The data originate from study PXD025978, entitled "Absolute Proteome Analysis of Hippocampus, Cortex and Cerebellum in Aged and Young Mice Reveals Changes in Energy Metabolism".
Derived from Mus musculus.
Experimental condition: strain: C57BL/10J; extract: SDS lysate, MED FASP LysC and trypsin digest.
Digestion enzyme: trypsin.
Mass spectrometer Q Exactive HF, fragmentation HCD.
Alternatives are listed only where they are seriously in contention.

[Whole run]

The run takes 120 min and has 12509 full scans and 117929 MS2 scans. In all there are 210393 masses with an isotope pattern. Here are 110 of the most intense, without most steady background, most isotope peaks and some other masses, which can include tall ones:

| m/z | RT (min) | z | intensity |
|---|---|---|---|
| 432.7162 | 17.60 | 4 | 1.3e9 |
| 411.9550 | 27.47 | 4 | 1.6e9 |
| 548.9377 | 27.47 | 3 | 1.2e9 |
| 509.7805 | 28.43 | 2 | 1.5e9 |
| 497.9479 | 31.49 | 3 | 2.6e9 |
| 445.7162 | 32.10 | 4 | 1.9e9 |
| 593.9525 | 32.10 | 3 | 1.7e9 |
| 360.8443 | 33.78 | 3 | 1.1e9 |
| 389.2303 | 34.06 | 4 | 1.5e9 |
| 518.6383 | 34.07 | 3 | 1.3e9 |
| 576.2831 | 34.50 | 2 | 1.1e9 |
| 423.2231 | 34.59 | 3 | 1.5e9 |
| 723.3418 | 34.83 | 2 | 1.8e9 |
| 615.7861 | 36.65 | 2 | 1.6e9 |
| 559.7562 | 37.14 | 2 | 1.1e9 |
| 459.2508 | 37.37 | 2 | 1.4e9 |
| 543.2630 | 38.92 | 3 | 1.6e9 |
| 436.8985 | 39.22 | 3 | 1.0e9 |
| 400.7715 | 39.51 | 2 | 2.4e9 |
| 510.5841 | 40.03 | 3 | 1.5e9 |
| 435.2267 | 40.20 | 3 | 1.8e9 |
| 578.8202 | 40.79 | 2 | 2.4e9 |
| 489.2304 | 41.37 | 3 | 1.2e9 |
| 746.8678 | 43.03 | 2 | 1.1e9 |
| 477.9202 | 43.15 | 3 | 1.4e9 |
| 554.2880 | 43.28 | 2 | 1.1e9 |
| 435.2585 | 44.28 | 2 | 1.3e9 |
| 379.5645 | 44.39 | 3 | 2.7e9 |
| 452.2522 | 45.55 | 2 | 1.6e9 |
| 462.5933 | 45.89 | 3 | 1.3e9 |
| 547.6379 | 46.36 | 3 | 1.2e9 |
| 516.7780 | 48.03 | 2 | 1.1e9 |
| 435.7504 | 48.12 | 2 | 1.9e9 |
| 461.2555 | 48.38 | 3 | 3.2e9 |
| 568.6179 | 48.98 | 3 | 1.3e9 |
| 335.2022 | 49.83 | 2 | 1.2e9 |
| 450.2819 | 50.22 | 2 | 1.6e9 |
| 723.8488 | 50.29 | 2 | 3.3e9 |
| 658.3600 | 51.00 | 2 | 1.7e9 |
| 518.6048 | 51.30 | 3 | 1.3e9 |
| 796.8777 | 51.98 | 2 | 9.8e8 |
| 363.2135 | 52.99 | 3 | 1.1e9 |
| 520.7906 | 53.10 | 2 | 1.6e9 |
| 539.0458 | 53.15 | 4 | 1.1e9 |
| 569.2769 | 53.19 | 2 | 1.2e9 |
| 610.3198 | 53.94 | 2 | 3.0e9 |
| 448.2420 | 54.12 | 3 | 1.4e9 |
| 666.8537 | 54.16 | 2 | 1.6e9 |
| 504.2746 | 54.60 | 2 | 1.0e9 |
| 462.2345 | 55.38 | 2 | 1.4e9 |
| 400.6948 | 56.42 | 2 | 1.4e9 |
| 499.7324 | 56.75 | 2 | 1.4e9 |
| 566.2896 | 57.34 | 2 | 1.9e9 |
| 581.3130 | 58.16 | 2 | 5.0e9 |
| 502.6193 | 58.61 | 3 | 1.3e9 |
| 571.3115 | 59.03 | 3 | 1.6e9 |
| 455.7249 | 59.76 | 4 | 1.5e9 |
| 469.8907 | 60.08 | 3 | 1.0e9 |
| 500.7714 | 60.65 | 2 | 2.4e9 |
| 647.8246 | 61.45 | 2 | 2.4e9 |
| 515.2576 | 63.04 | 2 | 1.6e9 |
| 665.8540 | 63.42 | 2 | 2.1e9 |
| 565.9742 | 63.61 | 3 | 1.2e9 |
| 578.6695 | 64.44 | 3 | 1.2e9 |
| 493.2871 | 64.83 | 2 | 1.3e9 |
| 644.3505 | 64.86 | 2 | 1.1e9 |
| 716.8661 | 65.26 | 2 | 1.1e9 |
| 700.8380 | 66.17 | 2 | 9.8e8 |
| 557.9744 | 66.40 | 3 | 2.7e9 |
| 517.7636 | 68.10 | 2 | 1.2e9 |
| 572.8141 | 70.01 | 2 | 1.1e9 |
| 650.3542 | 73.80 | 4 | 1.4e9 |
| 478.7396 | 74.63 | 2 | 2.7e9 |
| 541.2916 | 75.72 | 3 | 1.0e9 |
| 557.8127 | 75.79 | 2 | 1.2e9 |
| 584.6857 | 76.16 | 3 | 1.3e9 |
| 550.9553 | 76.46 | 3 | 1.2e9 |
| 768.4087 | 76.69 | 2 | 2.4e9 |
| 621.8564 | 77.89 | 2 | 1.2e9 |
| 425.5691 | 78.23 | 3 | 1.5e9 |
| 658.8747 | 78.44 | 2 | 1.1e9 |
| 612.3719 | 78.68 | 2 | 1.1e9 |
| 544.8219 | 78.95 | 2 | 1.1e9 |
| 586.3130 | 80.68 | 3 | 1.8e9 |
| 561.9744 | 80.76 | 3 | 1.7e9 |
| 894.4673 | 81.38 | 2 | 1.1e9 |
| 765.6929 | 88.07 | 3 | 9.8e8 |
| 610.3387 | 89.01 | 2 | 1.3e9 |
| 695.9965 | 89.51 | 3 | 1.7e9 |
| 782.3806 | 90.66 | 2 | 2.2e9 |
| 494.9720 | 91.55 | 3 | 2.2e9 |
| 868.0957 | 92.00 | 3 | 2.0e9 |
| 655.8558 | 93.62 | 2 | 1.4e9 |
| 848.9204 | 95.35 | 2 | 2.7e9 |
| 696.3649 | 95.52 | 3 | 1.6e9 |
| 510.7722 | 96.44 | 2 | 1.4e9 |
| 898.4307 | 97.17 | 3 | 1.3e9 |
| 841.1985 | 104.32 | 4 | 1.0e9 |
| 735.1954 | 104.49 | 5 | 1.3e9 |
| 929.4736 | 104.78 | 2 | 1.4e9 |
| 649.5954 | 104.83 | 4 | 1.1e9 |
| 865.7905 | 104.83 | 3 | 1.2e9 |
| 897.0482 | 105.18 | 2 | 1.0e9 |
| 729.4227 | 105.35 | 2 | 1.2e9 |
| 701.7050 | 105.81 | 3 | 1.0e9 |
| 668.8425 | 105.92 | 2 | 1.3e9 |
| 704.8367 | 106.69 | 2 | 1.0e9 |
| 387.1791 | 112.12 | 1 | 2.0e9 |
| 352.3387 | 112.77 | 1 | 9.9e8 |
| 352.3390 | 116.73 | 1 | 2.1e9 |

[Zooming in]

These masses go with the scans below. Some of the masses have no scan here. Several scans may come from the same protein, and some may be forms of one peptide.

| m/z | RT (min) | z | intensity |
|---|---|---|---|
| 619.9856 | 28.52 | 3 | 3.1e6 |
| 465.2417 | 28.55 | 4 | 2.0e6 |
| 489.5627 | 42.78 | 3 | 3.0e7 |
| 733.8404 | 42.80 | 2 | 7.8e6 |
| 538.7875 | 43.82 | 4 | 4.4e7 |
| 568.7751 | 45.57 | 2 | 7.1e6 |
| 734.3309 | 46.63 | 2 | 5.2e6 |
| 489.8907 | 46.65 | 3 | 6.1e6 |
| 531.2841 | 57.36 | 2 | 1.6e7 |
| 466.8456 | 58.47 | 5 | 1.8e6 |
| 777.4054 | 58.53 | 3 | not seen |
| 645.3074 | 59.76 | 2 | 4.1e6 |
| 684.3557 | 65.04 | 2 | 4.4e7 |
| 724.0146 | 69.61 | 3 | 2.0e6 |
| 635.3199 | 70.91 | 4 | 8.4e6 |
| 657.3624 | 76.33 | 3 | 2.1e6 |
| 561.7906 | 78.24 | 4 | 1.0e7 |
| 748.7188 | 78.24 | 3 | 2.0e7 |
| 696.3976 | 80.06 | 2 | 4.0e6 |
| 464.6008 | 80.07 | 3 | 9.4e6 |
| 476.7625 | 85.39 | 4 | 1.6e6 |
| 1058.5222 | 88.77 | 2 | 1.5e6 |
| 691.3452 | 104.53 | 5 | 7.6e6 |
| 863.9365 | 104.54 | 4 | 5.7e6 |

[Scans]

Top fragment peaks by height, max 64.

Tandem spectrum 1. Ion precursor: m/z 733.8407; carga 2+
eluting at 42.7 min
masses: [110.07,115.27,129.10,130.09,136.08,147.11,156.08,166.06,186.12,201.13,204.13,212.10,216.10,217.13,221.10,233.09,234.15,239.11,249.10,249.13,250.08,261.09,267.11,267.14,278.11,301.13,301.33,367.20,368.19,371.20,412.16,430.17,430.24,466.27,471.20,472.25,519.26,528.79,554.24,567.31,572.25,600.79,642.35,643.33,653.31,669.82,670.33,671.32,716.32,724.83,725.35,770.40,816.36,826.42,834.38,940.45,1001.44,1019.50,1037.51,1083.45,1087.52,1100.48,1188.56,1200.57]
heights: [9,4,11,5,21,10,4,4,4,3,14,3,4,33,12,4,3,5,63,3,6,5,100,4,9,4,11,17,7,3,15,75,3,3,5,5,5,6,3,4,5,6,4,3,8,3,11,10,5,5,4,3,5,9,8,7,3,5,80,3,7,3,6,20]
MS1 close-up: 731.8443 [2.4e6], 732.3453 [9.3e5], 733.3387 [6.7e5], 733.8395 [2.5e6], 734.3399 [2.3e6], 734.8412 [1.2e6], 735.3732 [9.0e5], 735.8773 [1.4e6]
Peptide call: EHYPNGVCTVYGK
Chance of being right: 0.99
Source protein: F-actin-capping protein subunit alpha-2 (Capza2, P47754)
Assignments: immonium H 110.07, y1-18 129.10, y1-17 130.09, immonium Y 136.08, y1 147.11, y2-18 186.12, int. TV 201.13, y2 204.13, int. PN 212.10, a2 239.11, b2-18 249.10, b2 267.11, int. HY 301.13, y3 367.20, int. PNGV 368.19, b3-18 412.16, b3 430.17, y4 466.27, int. PNGVC 471.20, y10^2 519.26, y5 567.31, int. PNGVCT 572.25, y11^2 600.79, y6 670.33, p-18^2 724.83, y8 826.42, y9 940.45, y10-18 1019.50, y10 1037.51, b10-17 1083.45, b10 1100.48, y11 1200.57

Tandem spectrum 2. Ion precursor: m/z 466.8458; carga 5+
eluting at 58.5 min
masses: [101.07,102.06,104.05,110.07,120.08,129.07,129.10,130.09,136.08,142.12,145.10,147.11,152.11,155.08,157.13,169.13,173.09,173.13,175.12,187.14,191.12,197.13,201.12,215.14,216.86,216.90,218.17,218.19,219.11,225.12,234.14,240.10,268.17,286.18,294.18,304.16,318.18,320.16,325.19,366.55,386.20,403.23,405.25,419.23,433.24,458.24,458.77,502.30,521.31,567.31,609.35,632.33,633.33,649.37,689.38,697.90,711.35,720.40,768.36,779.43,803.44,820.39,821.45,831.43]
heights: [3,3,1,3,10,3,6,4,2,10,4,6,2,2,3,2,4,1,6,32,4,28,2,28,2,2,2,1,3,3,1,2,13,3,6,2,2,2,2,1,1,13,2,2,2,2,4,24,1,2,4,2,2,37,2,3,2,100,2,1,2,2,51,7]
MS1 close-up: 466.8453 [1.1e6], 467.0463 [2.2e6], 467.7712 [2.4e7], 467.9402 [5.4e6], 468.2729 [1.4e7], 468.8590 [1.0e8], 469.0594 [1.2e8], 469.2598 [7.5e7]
Peptide call: ELEQNANHPHRIEIQNIFK
Chance of being right: 0.90
Source protein: BAG family molecular chaperone regulator 5 (Bag5, Q8CI32)
Assignments: immonium Q 101.07, a1 102.06, immonium H 110.07, immonium F 120.08, y1-18 129.10, y1-17 130.09, y1 147.11, a2 215.14, b2-18 225.12, y2 294.18, y5^2 325.19, y10^3 433.24, y4 521.31, y5-17 632.33, y5 649.37, y11-17^2 689.38, y11^2 697.90, b12-18^2 711.35
Further peaks fit a co-eluting peptide: ITAFVVER (2+, m/z 467.77): y1 175.12, b3 286.18, y2 304.16, y3 403.23, y4 502.30, y6 720.40, y7 821.45

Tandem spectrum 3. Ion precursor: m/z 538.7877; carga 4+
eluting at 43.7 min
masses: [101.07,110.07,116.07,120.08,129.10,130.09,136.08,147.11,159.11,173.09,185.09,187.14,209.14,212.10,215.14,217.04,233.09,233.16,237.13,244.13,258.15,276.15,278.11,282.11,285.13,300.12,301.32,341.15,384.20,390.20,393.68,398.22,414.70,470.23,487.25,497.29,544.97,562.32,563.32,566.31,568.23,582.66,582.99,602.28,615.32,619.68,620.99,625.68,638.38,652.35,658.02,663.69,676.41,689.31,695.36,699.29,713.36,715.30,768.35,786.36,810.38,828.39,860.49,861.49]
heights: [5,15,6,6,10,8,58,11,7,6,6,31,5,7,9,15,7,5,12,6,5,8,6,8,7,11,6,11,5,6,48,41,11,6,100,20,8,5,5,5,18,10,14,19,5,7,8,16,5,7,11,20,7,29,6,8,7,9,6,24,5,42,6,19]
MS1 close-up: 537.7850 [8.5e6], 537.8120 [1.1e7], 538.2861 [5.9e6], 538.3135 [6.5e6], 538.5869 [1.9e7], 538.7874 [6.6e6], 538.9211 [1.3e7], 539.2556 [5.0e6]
Peptide call: unidentified
Some peaks fit a peptide that may have been co-isolated: LFHVSEDPSDPNEK (3+, m/z 538.59): y1 147.11, y2 276.15, y3 390.20, b3 398.22, y4 487.25, b4 497.29, y5 602.28, y6 689.31, b6 713.36, y7 786.36, b7 828.39

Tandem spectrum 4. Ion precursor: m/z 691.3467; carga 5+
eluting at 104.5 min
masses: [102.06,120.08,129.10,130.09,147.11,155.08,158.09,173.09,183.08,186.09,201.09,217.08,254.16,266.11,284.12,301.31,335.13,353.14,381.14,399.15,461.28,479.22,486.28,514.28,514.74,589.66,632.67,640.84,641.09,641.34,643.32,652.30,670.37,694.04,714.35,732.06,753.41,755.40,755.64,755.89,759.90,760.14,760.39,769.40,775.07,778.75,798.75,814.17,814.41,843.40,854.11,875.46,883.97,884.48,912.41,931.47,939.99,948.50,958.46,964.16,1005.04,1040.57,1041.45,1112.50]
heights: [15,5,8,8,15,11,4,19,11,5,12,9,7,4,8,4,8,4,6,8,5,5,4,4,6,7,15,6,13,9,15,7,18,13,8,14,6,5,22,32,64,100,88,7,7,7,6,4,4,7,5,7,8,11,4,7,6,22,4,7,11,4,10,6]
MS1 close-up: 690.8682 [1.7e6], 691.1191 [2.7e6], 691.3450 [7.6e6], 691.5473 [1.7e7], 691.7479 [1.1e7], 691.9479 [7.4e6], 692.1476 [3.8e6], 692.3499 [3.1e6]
Peptide call: EATDPRPYEAENAIESWRTSVETALRAYVK
Chance of being right: 0.90
Source protein: F-actin-capping protein subunit alpha-2 (Capza2, P47754)
Assignments: a1 102.06, y1-18 129.10, y1-17 130.09, y1 147.11, a2 173.09, b2-18 183.08, b2 201.09, b3-18 284.12, b4-18 399.15, y8^2 461.28, int. PRPY 514.28, y15^3 589.66, y16^3 632.67, int. PRPYE 643.32, b6-18 652.30, y17^3 670.37, y18^3 694.04, int. PRPYEA 714.35, y19^3 732.06, y20^3 775.07, y21^3 798.75, y15^2 883.97, y15^2+i 884.48, b8-18 912.41, y16-17^2 939.99, y16^2 948.50, y17^2 1005.04, y18^2 1040.57, b10-18 1112.50

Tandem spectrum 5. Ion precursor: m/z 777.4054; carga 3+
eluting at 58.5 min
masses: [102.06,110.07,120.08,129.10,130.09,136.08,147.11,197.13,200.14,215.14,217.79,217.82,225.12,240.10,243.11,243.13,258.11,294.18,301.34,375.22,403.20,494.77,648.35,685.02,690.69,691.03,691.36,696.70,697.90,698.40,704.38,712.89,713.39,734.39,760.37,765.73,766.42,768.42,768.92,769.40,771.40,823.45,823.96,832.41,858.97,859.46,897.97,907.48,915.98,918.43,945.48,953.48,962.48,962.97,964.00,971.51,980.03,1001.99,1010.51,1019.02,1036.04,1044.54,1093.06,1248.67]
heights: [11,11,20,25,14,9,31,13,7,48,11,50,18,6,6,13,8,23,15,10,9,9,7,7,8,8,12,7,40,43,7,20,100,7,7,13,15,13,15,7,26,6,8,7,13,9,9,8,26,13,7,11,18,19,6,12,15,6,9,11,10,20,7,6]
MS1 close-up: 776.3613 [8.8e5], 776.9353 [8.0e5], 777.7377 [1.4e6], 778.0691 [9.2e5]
The same neutral mass as scan 2, in a different charge state and at about the same time. Shared peaks include scan 2's y1, y2 and y11^2.
Peptide call: ELEQNANHPHRIEIQNIFK
Chance of being right: 0.99
Source protein: BAG family molecular chaperone regulator 5 (Bag5, Q8CI32)
Assignments: a1 102.06, immonium H 110.07, immonium F 120.08, y1-18 129.10, y1-17 130.09, y1 147.11, a2 215.14, b2-18 225.12, int. EQ-18 240.10, int. QN 243.11, b2 243.13, int. EQ 258.11, y2 294.18, y17^3 696.70, y11^2 697.90, y11^2+i 698.40, y18^3 734.39, y12^2 766.42, p-18^3 771.40, y13^2 823.45, y13^2+i 823.96, b14-18^2 832.41, y14^2 858.97, y15-17^2 907.48, y15^2 915.98, b16-18^2 953.48, b16^2 962.48, y16-17^2 971.51, y16^2 980.03, b17-17^2 1010.51, b17^2 1019.02, y17-17^2 1036.04, y17^2 1044.54

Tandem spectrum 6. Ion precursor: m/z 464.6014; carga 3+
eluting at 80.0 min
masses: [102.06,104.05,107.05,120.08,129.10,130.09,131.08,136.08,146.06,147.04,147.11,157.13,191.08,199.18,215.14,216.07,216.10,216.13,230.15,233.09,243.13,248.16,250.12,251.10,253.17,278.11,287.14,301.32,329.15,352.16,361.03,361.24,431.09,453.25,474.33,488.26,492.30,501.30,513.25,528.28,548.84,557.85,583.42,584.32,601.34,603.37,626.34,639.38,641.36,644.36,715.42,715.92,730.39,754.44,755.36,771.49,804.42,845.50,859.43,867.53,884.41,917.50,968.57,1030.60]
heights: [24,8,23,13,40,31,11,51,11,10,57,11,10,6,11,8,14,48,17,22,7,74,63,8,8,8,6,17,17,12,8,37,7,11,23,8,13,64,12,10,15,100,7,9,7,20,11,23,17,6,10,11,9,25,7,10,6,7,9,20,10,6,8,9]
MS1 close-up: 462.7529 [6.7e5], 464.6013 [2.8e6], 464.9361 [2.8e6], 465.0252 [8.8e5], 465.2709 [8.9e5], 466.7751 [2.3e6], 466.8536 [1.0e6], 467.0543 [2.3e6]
Peptide call: NYIRLEELLTK
Chance of being right: 0.99
Source protein: BAG family molecular chaperone regulator 5 (Bag5, Q8CI32)
Assignments: immonium E 102.06, y1-18 129.10, y1-17 130.09, immonium Y 136.08, y1 147.11, int. LT 215.14, y2-18 230.15, int. LE 243.13, y2 248.16, a2 250.12, b2 278.11, y3 361.24, y4 474.33, y8-18^2 492.30, y8^2 501.30, int. RLEE 528.28, y9-18^2 548.84, y9^2 557.85, y5 603.37, y10^2 639.38, y7 845.50

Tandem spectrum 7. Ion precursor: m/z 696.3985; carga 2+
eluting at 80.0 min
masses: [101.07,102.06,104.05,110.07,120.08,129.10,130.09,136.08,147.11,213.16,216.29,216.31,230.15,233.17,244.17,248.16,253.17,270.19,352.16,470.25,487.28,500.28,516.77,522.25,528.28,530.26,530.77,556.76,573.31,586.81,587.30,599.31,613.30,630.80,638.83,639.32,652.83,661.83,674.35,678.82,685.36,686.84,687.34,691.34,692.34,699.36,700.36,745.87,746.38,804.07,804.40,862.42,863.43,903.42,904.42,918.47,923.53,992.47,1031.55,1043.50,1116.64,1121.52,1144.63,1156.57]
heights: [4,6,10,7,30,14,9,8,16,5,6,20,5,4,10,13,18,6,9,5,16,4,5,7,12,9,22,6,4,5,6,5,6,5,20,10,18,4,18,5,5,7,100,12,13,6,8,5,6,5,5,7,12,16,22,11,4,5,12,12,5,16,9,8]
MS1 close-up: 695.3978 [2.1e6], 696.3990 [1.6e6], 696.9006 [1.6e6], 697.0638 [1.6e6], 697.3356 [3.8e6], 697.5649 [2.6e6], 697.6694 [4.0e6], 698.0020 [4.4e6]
Peptide call: NYIRLEELLTK
Chance of being right: 0.90
Source protein: BAG family molecular chaperone regulator 5 (Bag5, Q8CI32)
Assignments: immonium E 102.06, y1-18 129.10, y1-17 130.09, immonium Y 136.08, y1 147.11, y2-18 230.15, y2 248.16, b7 918.47, b8 1031.55, a9 1116.64, b9 1144.63

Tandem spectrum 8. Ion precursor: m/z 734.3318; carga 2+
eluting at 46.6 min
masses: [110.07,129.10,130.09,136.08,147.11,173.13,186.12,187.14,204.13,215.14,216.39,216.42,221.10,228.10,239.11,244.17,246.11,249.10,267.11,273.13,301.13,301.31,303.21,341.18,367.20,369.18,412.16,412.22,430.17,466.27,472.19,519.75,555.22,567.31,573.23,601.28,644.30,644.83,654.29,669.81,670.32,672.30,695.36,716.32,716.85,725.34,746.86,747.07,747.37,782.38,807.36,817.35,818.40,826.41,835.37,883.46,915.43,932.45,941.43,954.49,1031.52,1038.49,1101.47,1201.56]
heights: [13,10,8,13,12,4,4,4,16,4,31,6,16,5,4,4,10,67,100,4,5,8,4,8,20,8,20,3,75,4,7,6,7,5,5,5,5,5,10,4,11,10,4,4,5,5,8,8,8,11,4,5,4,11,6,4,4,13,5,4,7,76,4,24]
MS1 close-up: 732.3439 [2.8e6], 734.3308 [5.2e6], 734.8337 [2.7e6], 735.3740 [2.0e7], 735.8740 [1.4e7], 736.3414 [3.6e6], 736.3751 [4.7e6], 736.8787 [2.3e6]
Compared with scan 1, the neutral mass is about 0.98 Da heavier. Recurring here: scan 1's b3, y1, y2, y3, y4, y5, y6 and y8. Shifted by that mass, divided by the ion's charge: scan 1's b10 to 1101.47, y9 to 941.43, y10 to 1038.49, y10^2 to 519.75, y11 to 1201.56.
Peptide call: EHYPN(deam)GVCTVYGK
Chance of being right: 0.99
Source protein: F-actin-capping protein subunit alpha-2 (Capza2, P47754)
Assignments: immonium H 110.07, y1-18 129.10, y1-17 130.09, immonium Y 136.08, y1 147.11, y2-18 186.12, y2 204.13, a2 239.11, b2-18 249.10, b2 267.11, int. HY-28 273.13, int. HY 301.13, y3 367.20, int. PN(deam)GV 369.18, b3-18 412.16, b3 430.17, y4 466.27, int. PN(deam)GVC 472.19, y10^2 519.75, y5 567.31, int. PN(deam)GVCT 573.23, y11^2 601.28, y12^2 669.81, y6 670.32, y8 826.41, y9 941.43, y10 1038.49, b10 1101.47, y11 1201.56

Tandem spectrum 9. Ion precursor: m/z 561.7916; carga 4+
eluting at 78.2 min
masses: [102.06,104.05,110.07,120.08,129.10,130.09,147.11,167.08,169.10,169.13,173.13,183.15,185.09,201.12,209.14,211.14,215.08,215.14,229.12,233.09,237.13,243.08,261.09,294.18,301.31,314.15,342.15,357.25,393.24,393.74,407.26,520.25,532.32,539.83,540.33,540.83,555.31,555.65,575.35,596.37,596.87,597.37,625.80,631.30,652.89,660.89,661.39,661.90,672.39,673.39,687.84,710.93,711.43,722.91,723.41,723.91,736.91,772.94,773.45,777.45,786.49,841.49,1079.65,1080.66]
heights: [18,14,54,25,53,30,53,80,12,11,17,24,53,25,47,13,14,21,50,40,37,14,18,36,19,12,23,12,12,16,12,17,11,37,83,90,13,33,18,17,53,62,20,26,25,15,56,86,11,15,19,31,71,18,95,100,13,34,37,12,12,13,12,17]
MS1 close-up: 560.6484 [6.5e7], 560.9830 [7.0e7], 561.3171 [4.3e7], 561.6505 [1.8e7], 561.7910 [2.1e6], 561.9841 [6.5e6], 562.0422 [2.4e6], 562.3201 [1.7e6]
Peptide call: KVDGQQTIIACIESHQFQAK
Chance of being right: 0.60
Source protein: F-actin-capping protein subunit alpha-2 (Capza2, P47754), if the peptide is right
Assignments: immonium E 102.06, immonium H 110.07, immonium F 120.08, y1-18 129.10, y1-17 130.09, y1 147.11, y2-17 201.12, b2-17 211.14, y11^2 631.30, y12^2 687.84

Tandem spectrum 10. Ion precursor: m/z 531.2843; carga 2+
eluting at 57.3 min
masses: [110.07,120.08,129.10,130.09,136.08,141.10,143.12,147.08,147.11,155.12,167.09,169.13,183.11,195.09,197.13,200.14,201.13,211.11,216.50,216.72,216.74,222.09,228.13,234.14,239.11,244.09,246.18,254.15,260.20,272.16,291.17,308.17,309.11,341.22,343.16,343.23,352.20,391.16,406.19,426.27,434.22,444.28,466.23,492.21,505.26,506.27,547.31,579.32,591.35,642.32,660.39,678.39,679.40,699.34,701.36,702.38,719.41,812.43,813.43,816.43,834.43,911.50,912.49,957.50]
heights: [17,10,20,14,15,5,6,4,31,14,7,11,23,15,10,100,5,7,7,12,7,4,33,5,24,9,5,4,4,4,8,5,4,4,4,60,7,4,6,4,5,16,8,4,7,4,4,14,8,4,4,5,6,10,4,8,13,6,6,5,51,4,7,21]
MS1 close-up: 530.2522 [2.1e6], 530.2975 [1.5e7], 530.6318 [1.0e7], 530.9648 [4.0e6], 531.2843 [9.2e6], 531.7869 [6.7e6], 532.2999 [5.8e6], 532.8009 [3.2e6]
Peptide call: NLDQFTPVK
Chance of being right: 0.99
Source protein: F-actin-capping protein subunit alpha-2 (Capza2, P47754)
Assignments: immonium F 120.08, y1-18 129.10, y1-17 130.09, y1 147.11, int. PV-28 169.13, int. PV 197.13, a2 200.14, b2-17 211.11, b2 228.13, int. DQ 244.09, y2 246.18, b3 343.16, y3 343.23, int. DQF 391.16, y4-18 426.27, y4 444.28, int. DQFT 492.21, y5 591.35, y6-17 702.38, y6 719.41, y7-18 816.43, y7 834.43

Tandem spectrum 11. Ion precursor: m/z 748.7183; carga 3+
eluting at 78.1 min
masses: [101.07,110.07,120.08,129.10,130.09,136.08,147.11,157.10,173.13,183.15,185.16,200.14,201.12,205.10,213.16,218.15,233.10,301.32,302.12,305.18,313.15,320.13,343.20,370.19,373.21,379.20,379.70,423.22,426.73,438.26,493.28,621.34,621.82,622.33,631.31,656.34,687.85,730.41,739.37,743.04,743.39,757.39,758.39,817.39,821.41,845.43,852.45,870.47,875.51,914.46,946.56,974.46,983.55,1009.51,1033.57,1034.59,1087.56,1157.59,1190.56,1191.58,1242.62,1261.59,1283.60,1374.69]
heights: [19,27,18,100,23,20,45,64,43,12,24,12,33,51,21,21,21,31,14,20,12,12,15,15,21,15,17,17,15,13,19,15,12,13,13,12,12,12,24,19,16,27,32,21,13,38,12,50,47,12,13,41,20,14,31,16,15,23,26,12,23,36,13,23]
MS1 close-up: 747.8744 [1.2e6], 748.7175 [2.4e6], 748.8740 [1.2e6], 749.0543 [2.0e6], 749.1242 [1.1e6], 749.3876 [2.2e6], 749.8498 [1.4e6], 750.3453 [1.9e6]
Peptide call: KVDGQQTIIACIESHQFQAK
Chance of being right: 0.99
Source protein: F-actin-capping protein subunit alpha-2 (Capza2, P47754)
Assignments: immonium Q 101.07, immonium H 110.07, immonium F 120.08, y1-18 129.10, y1-17 130.09, y1 147.11, y2-18 200.14, y2-17 201.12, y2 218.15, b3 343.20, b7-18^2 370.19, b7^2 379.20, y6^2 379.70, y7^2 423.22, b8-18^2 426.73, y4 493.28, y5 621.34, y11^2 631.31, b6 656.34, y12^2 687.85, b7-18 739.37, p-17^3 743.04, b7 757.39, y6 758.39, y7 845.43, b8-18 852.45, b8 870.47, y16-17^2 914.46, y8 974.46, b9 983.55, y9 1087.56, b11 1157.59, y10 1190.56, y11 1261.59, y12 1374.69

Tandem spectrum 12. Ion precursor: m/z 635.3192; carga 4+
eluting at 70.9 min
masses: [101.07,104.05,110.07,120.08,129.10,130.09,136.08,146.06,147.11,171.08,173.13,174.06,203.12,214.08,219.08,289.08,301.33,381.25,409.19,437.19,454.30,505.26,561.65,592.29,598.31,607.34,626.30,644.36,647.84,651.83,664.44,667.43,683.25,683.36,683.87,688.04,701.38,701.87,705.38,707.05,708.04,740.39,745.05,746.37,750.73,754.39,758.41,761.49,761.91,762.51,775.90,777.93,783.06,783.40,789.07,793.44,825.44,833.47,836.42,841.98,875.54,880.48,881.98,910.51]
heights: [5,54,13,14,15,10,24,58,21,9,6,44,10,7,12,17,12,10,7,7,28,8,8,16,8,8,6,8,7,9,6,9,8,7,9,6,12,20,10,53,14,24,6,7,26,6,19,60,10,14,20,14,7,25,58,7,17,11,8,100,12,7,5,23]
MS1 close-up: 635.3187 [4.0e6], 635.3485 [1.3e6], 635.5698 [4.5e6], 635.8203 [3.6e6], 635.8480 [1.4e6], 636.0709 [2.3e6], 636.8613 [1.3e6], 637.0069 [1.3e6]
Peptide call: (ac)-MDMGNQHPSISRLQEIQREVK
Chance of being right: 0.90
Source protein: BAG family molecular chaperone regulator 5 (Bag5, Q8CI32)
Assignments: immonium Q 101.07, immonium M 104.05, immonium H 110.07, y1-18 129.10, y1-17 130.09, a1 146.06, y1 147.11, b1 174.06, b2 289.08, int. GNQH 437.19, y14^3 561.65, y15^3 607.34, y17^3 688.04, y18^3 707.05, y19^3 750.73, y20^3 789.07, y13^2 793.44, y14-17^2 833.47, y14^2 841.98, y15^2 910.51
Further peaks fit a co-eluting peptide: KPRPTRAEGSDVANAVLDGADCIMLSGETAK (5+, m/z 635.32): y5 505.26, y6 592.29, y7 705.38, y8 836.42

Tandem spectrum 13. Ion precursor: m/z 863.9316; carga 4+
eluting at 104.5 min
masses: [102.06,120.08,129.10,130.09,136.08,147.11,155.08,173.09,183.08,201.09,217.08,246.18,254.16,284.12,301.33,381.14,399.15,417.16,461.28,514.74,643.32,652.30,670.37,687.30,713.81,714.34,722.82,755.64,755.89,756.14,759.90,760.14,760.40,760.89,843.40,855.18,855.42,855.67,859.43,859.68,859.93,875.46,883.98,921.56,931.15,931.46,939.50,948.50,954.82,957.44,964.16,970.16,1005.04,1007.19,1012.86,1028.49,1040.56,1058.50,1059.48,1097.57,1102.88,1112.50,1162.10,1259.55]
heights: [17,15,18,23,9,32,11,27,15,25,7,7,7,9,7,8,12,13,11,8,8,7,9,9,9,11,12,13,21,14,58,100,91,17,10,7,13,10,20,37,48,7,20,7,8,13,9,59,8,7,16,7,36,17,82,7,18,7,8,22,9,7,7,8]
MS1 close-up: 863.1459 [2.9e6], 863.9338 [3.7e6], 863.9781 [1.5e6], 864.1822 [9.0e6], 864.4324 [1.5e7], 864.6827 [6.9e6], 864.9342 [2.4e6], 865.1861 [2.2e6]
The same neutral mass as scan 4, at another charge and at about the same time. The peaks in common include that scan's b2, y1, y8^2, y15^2, y16^2, y17^2, y17^3 and y18^2.
Peptide call: EATDPRPYEAENAIESWRTSVETALRAYVK
Chance of being right: 0.90
Source protein: F-actin-capping protein subunit alpha-2 (Capza2, P47754)
Assignments: a1 102.06, y1-18 129.10, y1-17 130.09, immonium Y 136.08, y1 147.11, a2 173.09, b2-18 183.08, b2 201.09, int. TD 217.08, y2 246.18, int. PR 254.16, b3-18 284.12, b4-18 399.15, b4 417.16, y8^2 461.28, int. PRPYE 643.32, b6-18 652.30, y17^3 670.37, b12^2 687.30, b13-18^2 713.81, b13^2 722.82, p-18^4 859.43, p-17^4 859.68, p-17^4+i 859.93, y15-17^2 875.46, y15^2 883.98, y8 921.56, y16-18^2 939.50, y16^2 948.50, y17^2 1005.04, y26^3 1012.86, y18^2 1040.56, b18^2 1058.50, b29^3 1102.88, b10-18 1112.50, y20^2 1162.10, b11 1259.55

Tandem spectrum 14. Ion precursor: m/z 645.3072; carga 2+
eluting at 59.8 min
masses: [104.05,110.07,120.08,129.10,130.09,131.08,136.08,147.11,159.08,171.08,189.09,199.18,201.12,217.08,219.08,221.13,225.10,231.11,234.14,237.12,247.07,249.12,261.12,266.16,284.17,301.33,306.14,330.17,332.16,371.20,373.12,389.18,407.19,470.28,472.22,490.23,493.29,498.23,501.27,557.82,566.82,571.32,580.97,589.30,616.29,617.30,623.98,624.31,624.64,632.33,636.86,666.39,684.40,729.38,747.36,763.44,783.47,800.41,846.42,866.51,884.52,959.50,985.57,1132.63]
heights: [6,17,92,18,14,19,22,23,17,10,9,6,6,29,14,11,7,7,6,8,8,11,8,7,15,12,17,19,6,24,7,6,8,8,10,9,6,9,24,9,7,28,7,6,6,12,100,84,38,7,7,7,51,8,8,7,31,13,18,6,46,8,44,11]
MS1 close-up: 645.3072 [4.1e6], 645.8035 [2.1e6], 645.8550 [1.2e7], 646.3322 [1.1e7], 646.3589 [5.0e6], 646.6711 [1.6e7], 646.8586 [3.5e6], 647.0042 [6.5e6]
Peptide call: DMGSVALDPEAGK
Chance of being right: 0.90
Source protein: GPN-loop GTPase 1 (Gpn1, Q8VCE2)
Assignments: immonium M 104.05, y1-18 129.10, y1-17 130.09, y1 147.11, a2 219.08, b2 247.07, b4-18 373.12, y5 501.27, y6 616.29, y7 729.38, y8 800.41
Further peaks fit a co-eluting peptide: SAFTTVLTVSHK (2+, m/z 645.86): b2 159.08, y2 284.17, b3 306.14, y3 371.20, b4 407.19, y4 470.28, y5 571.32, y6 684.40, y7 783.47, y8 884.52, y9 985.57, y10 1132.63

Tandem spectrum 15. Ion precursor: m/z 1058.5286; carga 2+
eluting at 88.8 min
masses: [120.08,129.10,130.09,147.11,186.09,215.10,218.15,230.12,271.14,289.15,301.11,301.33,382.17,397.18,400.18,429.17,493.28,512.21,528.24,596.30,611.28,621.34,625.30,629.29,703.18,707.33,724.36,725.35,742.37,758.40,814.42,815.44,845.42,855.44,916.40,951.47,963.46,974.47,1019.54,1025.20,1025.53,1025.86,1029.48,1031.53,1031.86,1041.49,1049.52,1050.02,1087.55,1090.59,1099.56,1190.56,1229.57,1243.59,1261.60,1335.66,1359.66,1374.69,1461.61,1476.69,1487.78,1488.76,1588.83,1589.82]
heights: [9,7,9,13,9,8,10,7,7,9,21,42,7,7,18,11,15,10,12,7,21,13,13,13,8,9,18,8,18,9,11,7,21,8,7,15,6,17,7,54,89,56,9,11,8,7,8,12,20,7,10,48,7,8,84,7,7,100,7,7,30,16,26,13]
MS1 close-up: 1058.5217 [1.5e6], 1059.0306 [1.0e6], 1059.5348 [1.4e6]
Against scan 11, the neutral mass is about 128.09 Da lighter. Shared peaks include that scan's y5, y6, y7, y8, y9, y10, y11 and y12. Shifted by that mass: scan 11's b3 to 215.10 (b2 here), b6 to 528.24 (b5 here), b7 to 629.29 (b6 here), b8 to 742.37 (b7 here).
Peptide call: VDGQQTIIACIESHQFQAK
Chance of being right: 0.99
Source protein: F-actin-capping protein subunit alpha-2 (Capza2, P47754)
Assignments: immonium F 120.08, y1-18 129.10, y1-17 130.09, y1 147.11, int. GQ 186.09, b2 215.10, y2 218.15, int. QT 230.12, int. DGQ 301.11, b4-18 382.17, b4 400.18, int. DGQQ 429.17, y4 493.28, b5 528.24, b6-18 611.28, y5 621.34, b6 629.29, b7-18 724.36, b7-17 725.35, b7 742.37, y6 758.40, y7 845.42, y17^2 951.47, y8 974.47, p-18^2 1049.52, p-17^2 1050.02, y9 1087.55, y10 1190.56, y11-18 1243.59, y11 1261.60, y12 1374.69, y13 1487.78, y14 1588.83

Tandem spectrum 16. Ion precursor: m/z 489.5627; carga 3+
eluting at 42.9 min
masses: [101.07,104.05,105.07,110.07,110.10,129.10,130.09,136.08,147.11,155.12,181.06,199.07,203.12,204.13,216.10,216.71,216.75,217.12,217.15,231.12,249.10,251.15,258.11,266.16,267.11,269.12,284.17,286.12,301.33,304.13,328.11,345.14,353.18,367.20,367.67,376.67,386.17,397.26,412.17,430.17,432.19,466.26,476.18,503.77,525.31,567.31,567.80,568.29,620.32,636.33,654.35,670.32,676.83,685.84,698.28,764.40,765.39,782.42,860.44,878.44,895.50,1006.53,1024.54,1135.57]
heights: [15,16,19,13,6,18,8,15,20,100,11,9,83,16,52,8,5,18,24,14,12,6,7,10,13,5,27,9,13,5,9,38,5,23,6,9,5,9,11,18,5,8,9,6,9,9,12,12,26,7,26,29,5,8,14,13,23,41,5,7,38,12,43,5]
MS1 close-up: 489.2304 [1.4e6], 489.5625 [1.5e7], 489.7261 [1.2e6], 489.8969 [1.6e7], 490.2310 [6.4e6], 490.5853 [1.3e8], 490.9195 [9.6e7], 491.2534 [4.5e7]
Same neutral mass as scan 1, at another charge and at about the same time. The peaks in common include scan 1's b2, b3, y1, y2, y3, y4, y5 and y6.
Peptide call: EHYPNGVCTVYGK
Chance of being right: 0.99
Source protein: F-actin-capping protein subunit alpha-2 (Capza2, P47754)
Assignments: immonium H 110.07, y1-18 129.10, y1-17 130.09, immonium Y 136.08, y1 147.11, y2 204.13, b2-18 249.10, b2 267.11, y3 367.20, b3-18 412.17, b3 430.17, y4 466.26, y5 567.31, y6 670.32, b6 698.28

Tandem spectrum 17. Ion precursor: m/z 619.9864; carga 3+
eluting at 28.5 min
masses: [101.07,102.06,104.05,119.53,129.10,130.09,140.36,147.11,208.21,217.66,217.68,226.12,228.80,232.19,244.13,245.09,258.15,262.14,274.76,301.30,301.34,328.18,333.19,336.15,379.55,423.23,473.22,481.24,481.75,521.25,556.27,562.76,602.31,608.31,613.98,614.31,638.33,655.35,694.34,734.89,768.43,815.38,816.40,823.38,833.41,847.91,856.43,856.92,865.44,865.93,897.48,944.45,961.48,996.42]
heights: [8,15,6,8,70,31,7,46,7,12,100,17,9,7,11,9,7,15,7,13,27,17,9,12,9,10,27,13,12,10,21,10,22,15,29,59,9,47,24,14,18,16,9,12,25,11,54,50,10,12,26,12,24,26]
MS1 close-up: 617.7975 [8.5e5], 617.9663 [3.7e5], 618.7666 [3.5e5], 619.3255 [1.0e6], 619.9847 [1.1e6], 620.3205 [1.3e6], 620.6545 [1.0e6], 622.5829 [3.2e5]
Peptide call: QRIQELEQSAREQDK
Chance of being right: 0.99
Source protein: Vesicle transport protein SEC20 (Bnip1, Q6QD59)
Assignments: a1 101.07, immonium E 102.06, y1-18 129.10, y1-17 130.09, y1 147.11, y2-18 244.13, y2 262.14, b5^2 328.18, y8^2 481.24, p-18^3 613.98, p-17^3 614.31, b5-17 638.33, b5 655.35, b12^2 734.89, b6 768.43, y7 833.41, b14-17^2 847.91, b14^2 856.43, y14-17^2 856.92, y14^2 865.44, b7 897.48, y8-17 944.45, y8 961.48

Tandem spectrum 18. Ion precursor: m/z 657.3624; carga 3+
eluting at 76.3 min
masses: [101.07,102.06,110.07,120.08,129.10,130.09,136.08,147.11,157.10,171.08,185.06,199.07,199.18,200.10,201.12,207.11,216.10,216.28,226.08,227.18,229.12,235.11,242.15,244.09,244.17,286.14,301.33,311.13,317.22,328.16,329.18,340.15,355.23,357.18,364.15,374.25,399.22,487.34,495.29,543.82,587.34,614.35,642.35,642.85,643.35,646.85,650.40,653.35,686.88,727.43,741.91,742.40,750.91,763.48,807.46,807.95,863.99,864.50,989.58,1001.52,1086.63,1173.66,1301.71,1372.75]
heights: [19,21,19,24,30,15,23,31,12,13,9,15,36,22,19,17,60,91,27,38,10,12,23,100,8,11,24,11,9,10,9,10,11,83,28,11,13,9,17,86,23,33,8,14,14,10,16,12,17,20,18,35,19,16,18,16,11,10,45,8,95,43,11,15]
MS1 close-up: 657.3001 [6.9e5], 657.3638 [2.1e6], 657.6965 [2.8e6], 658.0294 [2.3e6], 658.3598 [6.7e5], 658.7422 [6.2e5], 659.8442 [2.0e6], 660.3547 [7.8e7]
Peptide call: NELLQAQSPPELYLRAK
Chance of being right: 0.99
Source protein: BAG family molecular chaperone regulator 5 (Bag5, Q8CI32)
Assignments: immonium Q 101.07, immonium E 102.06, y1-18 129.10, y1-17 130.09, immonium Y 136.08, y1 147.11, int. LL-28 199.18, int. QA 200.10, y2-17 201.12, a2 216.10, b2-18 226.08, int. LL 227.18, int. LQ 242.15, b2 244.09, int. QAQ 328.16, a3 329.18, b3-17 340.15, int. LLQ 355.23, b3 357.18, y3 374.25, y4 487.34, y8^2 495.29, y9^2 543.82, y10^2 587.34, y11-18^2 642.35, y11-17^2 642.85, y5 650.40, y12^2 686.88, y13-18^2 741.91, y13-17^2 742.40, y13^2 750.91, y6 763.48, y14^2 807.46, y15^2 863.99, y8 989.58, y9 1086.63, y10 1173.66, y11 1301.71, y12 1372.75

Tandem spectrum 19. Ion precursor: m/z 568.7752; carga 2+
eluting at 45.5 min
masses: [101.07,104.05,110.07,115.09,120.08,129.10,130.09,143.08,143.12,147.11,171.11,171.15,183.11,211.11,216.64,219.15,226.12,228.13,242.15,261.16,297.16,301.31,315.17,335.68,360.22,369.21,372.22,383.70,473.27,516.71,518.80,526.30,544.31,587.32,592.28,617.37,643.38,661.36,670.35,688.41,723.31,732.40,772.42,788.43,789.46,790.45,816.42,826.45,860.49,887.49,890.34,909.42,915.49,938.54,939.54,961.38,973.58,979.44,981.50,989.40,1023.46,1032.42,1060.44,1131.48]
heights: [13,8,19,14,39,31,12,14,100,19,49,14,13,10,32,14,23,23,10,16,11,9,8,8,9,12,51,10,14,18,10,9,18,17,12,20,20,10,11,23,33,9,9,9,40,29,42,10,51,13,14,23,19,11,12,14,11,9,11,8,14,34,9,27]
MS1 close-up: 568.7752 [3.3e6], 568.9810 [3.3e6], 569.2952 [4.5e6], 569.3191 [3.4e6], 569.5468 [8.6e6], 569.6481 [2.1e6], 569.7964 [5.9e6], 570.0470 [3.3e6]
Peptide call: INSVMCEVNK
Chance of being right: 0.99
Source protein: BAG family molecular chaperone regulator 5 (Bag5, Q8CI32)
Assignments: immonium M 104.05, y1-18 129.10, y1-17 130.09, y1 147.11, b2-17 211.11, b2 228.13, y2 261.16, b3-18 297.16, b3 315.17, y3 360.22, y5 592.28, y6 723.31, y8 909.42, y9 1023.46
Further peaks fit a co-eluting peptide: AVAAGNSCRQEDVIATANLSRK (4+, m/z 569.30): b2 171.11, b3 242.15, y5 617.37, y6 688.41, y7 789.46, y8 860.49, y9 973.58

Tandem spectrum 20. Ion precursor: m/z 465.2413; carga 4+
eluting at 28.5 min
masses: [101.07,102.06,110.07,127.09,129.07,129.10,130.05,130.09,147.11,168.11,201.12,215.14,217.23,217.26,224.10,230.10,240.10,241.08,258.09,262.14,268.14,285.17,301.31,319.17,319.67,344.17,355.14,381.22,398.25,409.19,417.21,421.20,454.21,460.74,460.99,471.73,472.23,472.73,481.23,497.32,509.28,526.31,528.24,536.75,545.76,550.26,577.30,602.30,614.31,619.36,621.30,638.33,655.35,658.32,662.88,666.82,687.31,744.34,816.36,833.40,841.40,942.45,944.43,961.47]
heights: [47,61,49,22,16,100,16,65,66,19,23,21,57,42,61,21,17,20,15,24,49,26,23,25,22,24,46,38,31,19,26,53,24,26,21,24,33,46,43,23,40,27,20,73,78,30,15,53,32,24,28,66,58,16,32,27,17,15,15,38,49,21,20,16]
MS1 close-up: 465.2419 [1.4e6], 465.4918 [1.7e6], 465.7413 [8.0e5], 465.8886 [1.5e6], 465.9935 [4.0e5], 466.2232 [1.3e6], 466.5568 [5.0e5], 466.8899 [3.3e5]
Same neutral mass as scan 17, at another charge and at about the same time. The peaks in common include that scan's b5, y1, y2, y7 and y8.
Peptide call: QRIQELEQSAREQDK
Chance of being right: 0.99
Source protein: Vesicle transport protein SEC20 (Bnip1, Q6QD59)
Assignments: a1 101.07, immonium E 102.06, y1-18 129.10, y1-17 130.09, y1 147.11, y2 262.14, b2-17 268.14, b2 285.17, b5-18^2 319.17, b5-17^2 319.67, b3-17 381.22, b3 398.25, y7^2 417.21, p-18^4 460.74, p-17^4 460.99, y8-18^2 472.23, y8-17^2 472.73, b4-17 509.28, b4 526.31, y9-18^2 536.75, y9^2 545.76, y14^3 577.30, y10^2 602.30, b5-17 638.33, b5 655.35, y5-17 658.32, y11^2 666.82, y7 833.40, y8 961.47

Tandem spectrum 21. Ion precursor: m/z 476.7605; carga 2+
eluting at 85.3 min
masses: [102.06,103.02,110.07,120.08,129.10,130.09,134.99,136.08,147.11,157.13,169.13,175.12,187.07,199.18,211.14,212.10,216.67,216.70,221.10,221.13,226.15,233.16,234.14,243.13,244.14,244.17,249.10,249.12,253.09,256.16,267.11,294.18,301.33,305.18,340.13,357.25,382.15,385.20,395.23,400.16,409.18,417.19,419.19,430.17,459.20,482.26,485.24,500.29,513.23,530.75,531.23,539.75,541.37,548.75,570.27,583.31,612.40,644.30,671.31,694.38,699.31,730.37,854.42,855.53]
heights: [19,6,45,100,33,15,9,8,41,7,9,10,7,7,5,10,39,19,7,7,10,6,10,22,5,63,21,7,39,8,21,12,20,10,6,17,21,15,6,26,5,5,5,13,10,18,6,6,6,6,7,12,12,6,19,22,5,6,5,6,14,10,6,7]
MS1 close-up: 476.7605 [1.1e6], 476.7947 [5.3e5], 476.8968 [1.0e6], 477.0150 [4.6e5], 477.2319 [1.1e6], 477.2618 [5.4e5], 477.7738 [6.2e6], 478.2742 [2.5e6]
Peptide call: no confident match
Some peaks fit a peptide that may have been co-isolated: EHYTLIDHSPVAAILPK (4+, m/z 476.76): y1 147.11, y2 244.17, b2 267.11, y3 357.25, b3 430.17, y5 541.37, y6 612.40, b5 644.30

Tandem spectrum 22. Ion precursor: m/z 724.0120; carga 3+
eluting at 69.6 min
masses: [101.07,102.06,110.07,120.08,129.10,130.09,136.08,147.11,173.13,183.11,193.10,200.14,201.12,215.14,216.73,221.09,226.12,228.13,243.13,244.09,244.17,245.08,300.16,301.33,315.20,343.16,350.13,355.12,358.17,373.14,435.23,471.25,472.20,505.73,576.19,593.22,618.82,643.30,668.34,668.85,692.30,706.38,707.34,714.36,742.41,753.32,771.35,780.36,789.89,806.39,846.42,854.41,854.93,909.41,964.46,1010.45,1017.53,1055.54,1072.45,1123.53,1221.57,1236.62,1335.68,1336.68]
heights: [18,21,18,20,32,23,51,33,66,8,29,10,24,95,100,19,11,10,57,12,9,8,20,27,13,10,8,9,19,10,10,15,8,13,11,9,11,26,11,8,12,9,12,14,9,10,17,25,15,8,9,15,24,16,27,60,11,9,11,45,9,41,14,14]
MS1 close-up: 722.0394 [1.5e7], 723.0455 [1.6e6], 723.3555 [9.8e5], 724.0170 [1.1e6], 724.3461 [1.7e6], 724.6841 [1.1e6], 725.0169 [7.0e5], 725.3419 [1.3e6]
Peptide call: IEGYEDQVLITEHGDLGN(-nh3)GK
Chance of being right: 0.70
Source protein: F-actin-capping protein subunit alpha-2 (Capza2, P47754), if the peptide is right
Assignments: immonium Q 101.07, immonium E 102.06, immonium H 110.07, y1-18 129.10, y1-17 130.09, immonium Y 136.08, y1 147.11, int. GY-28 193.10, int. QV-28 200.14, a2 215.14, int. GY 221.09, int. QV 228.13, b2 243.13, int. DQ 244.09, int. ED 245.08, b3 300.16, int. DQV 343.16, int. EGY 350.13, y4 358.17, y5 471.25, int. EDQV 472.20, y10^2 505.73, y12^2 618.82, y7 643.30, y13^2 668.34, y8 780.36, y15^2 789.89, y16^2 854.41, y9 909.41, y18^2 964.46, y10 1010.45, y11 1123.53, y12 1236.62, y13 1335.68, y13+i 1336.68

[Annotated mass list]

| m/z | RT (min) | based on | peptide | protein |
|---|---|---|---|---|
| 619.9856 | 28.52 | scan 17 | QRIQELEQSAREQDK | Bnip1 |
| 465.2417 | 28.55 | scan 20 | QRIQELEQSAREQDK | Bnip1 |
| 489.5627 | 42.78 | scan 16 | EHYPNGVCTVYGK | Capza2 |
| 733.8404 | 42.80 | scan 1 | EHYPNGVCTVYGK | Capza2 |
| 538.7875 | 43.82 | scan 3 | not assigned | - |
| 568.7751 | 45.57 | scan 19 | INSVMCEVNK | Bag5 |
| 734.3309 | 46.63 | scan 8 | EHYPN(deam)GVCTVYGK | Capza2 |
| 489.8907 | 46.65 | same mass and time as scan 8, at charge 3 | EHYPN(deam)GVCTVYGK | Capza2 |
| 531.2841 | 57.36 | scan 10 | NLDQFTPVK | Capza2 |
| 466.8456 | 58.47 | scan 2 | ELEQNANHPHRIEIQNIFK | Bag5 |
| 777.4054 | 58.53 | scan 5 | ELEQNANHPHRIEIQNIFK | Bag5 |
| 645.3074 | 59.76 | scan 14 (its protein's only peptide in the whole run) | DMGSVALDPEAGK | Gpn1 (rests on one peptide) |
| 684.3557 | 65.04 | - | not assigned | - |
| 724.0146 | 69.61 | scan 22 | IEGYEDQVLITEHGDLGN(-nh3)GK (uncertain) | Capza2, if the peptide is right |
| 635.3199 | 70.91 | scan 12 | (ac)-MDMGNQHPSISRLQEIQREVK | Bag5 |
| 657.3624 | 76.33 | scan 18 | NELLQAQSPPELYLRAK | Bag5 |
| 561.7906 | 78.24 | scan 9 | KVDGQQTIIACIESHQFQAK (uncertain) | Capza2, if the peptide is right |
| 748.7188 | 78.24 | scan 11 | KVDGQQTIIACIESHQFQAK | Capza2 |
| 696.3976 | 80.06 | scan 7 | NYIRLEELLTK | Bag5 |
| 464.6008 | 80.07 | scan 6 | NYIRLEELLTK | Bag5 |
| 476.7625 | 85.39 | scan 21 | not assigned | - |
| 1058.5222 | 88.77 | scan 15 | VDGQQTIIACIESHQFQAK | Capza2 |
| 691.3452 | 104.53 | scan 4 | EATDPRPYEAENAIESWRTSVETALRAYVK | Capza2 |
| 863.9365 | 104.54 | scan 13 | EATDPRPYEAENAIESWRTSVETALRAYVK | Capza2 |

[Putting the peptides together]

- Scans 1, 4, 8, 10, 11, 13, 15 and 16: 5 peptides of F-actin-capping protein subunit alpha-2 (Capza2, P47754). These scans cover residues 58-66 and 104-166 of its 286 residues. Scans 9 and 22 may belong here too.
- Scans 2, 5, 6, 7, 12, 18 and 19: 5 peptides of BAG family molecular chaperone regulator 5 (Bag5, Q8CI32). These scans cover residues 1-21, 81-99, 186-195, 291-307 and 394-404 of its 447 residues.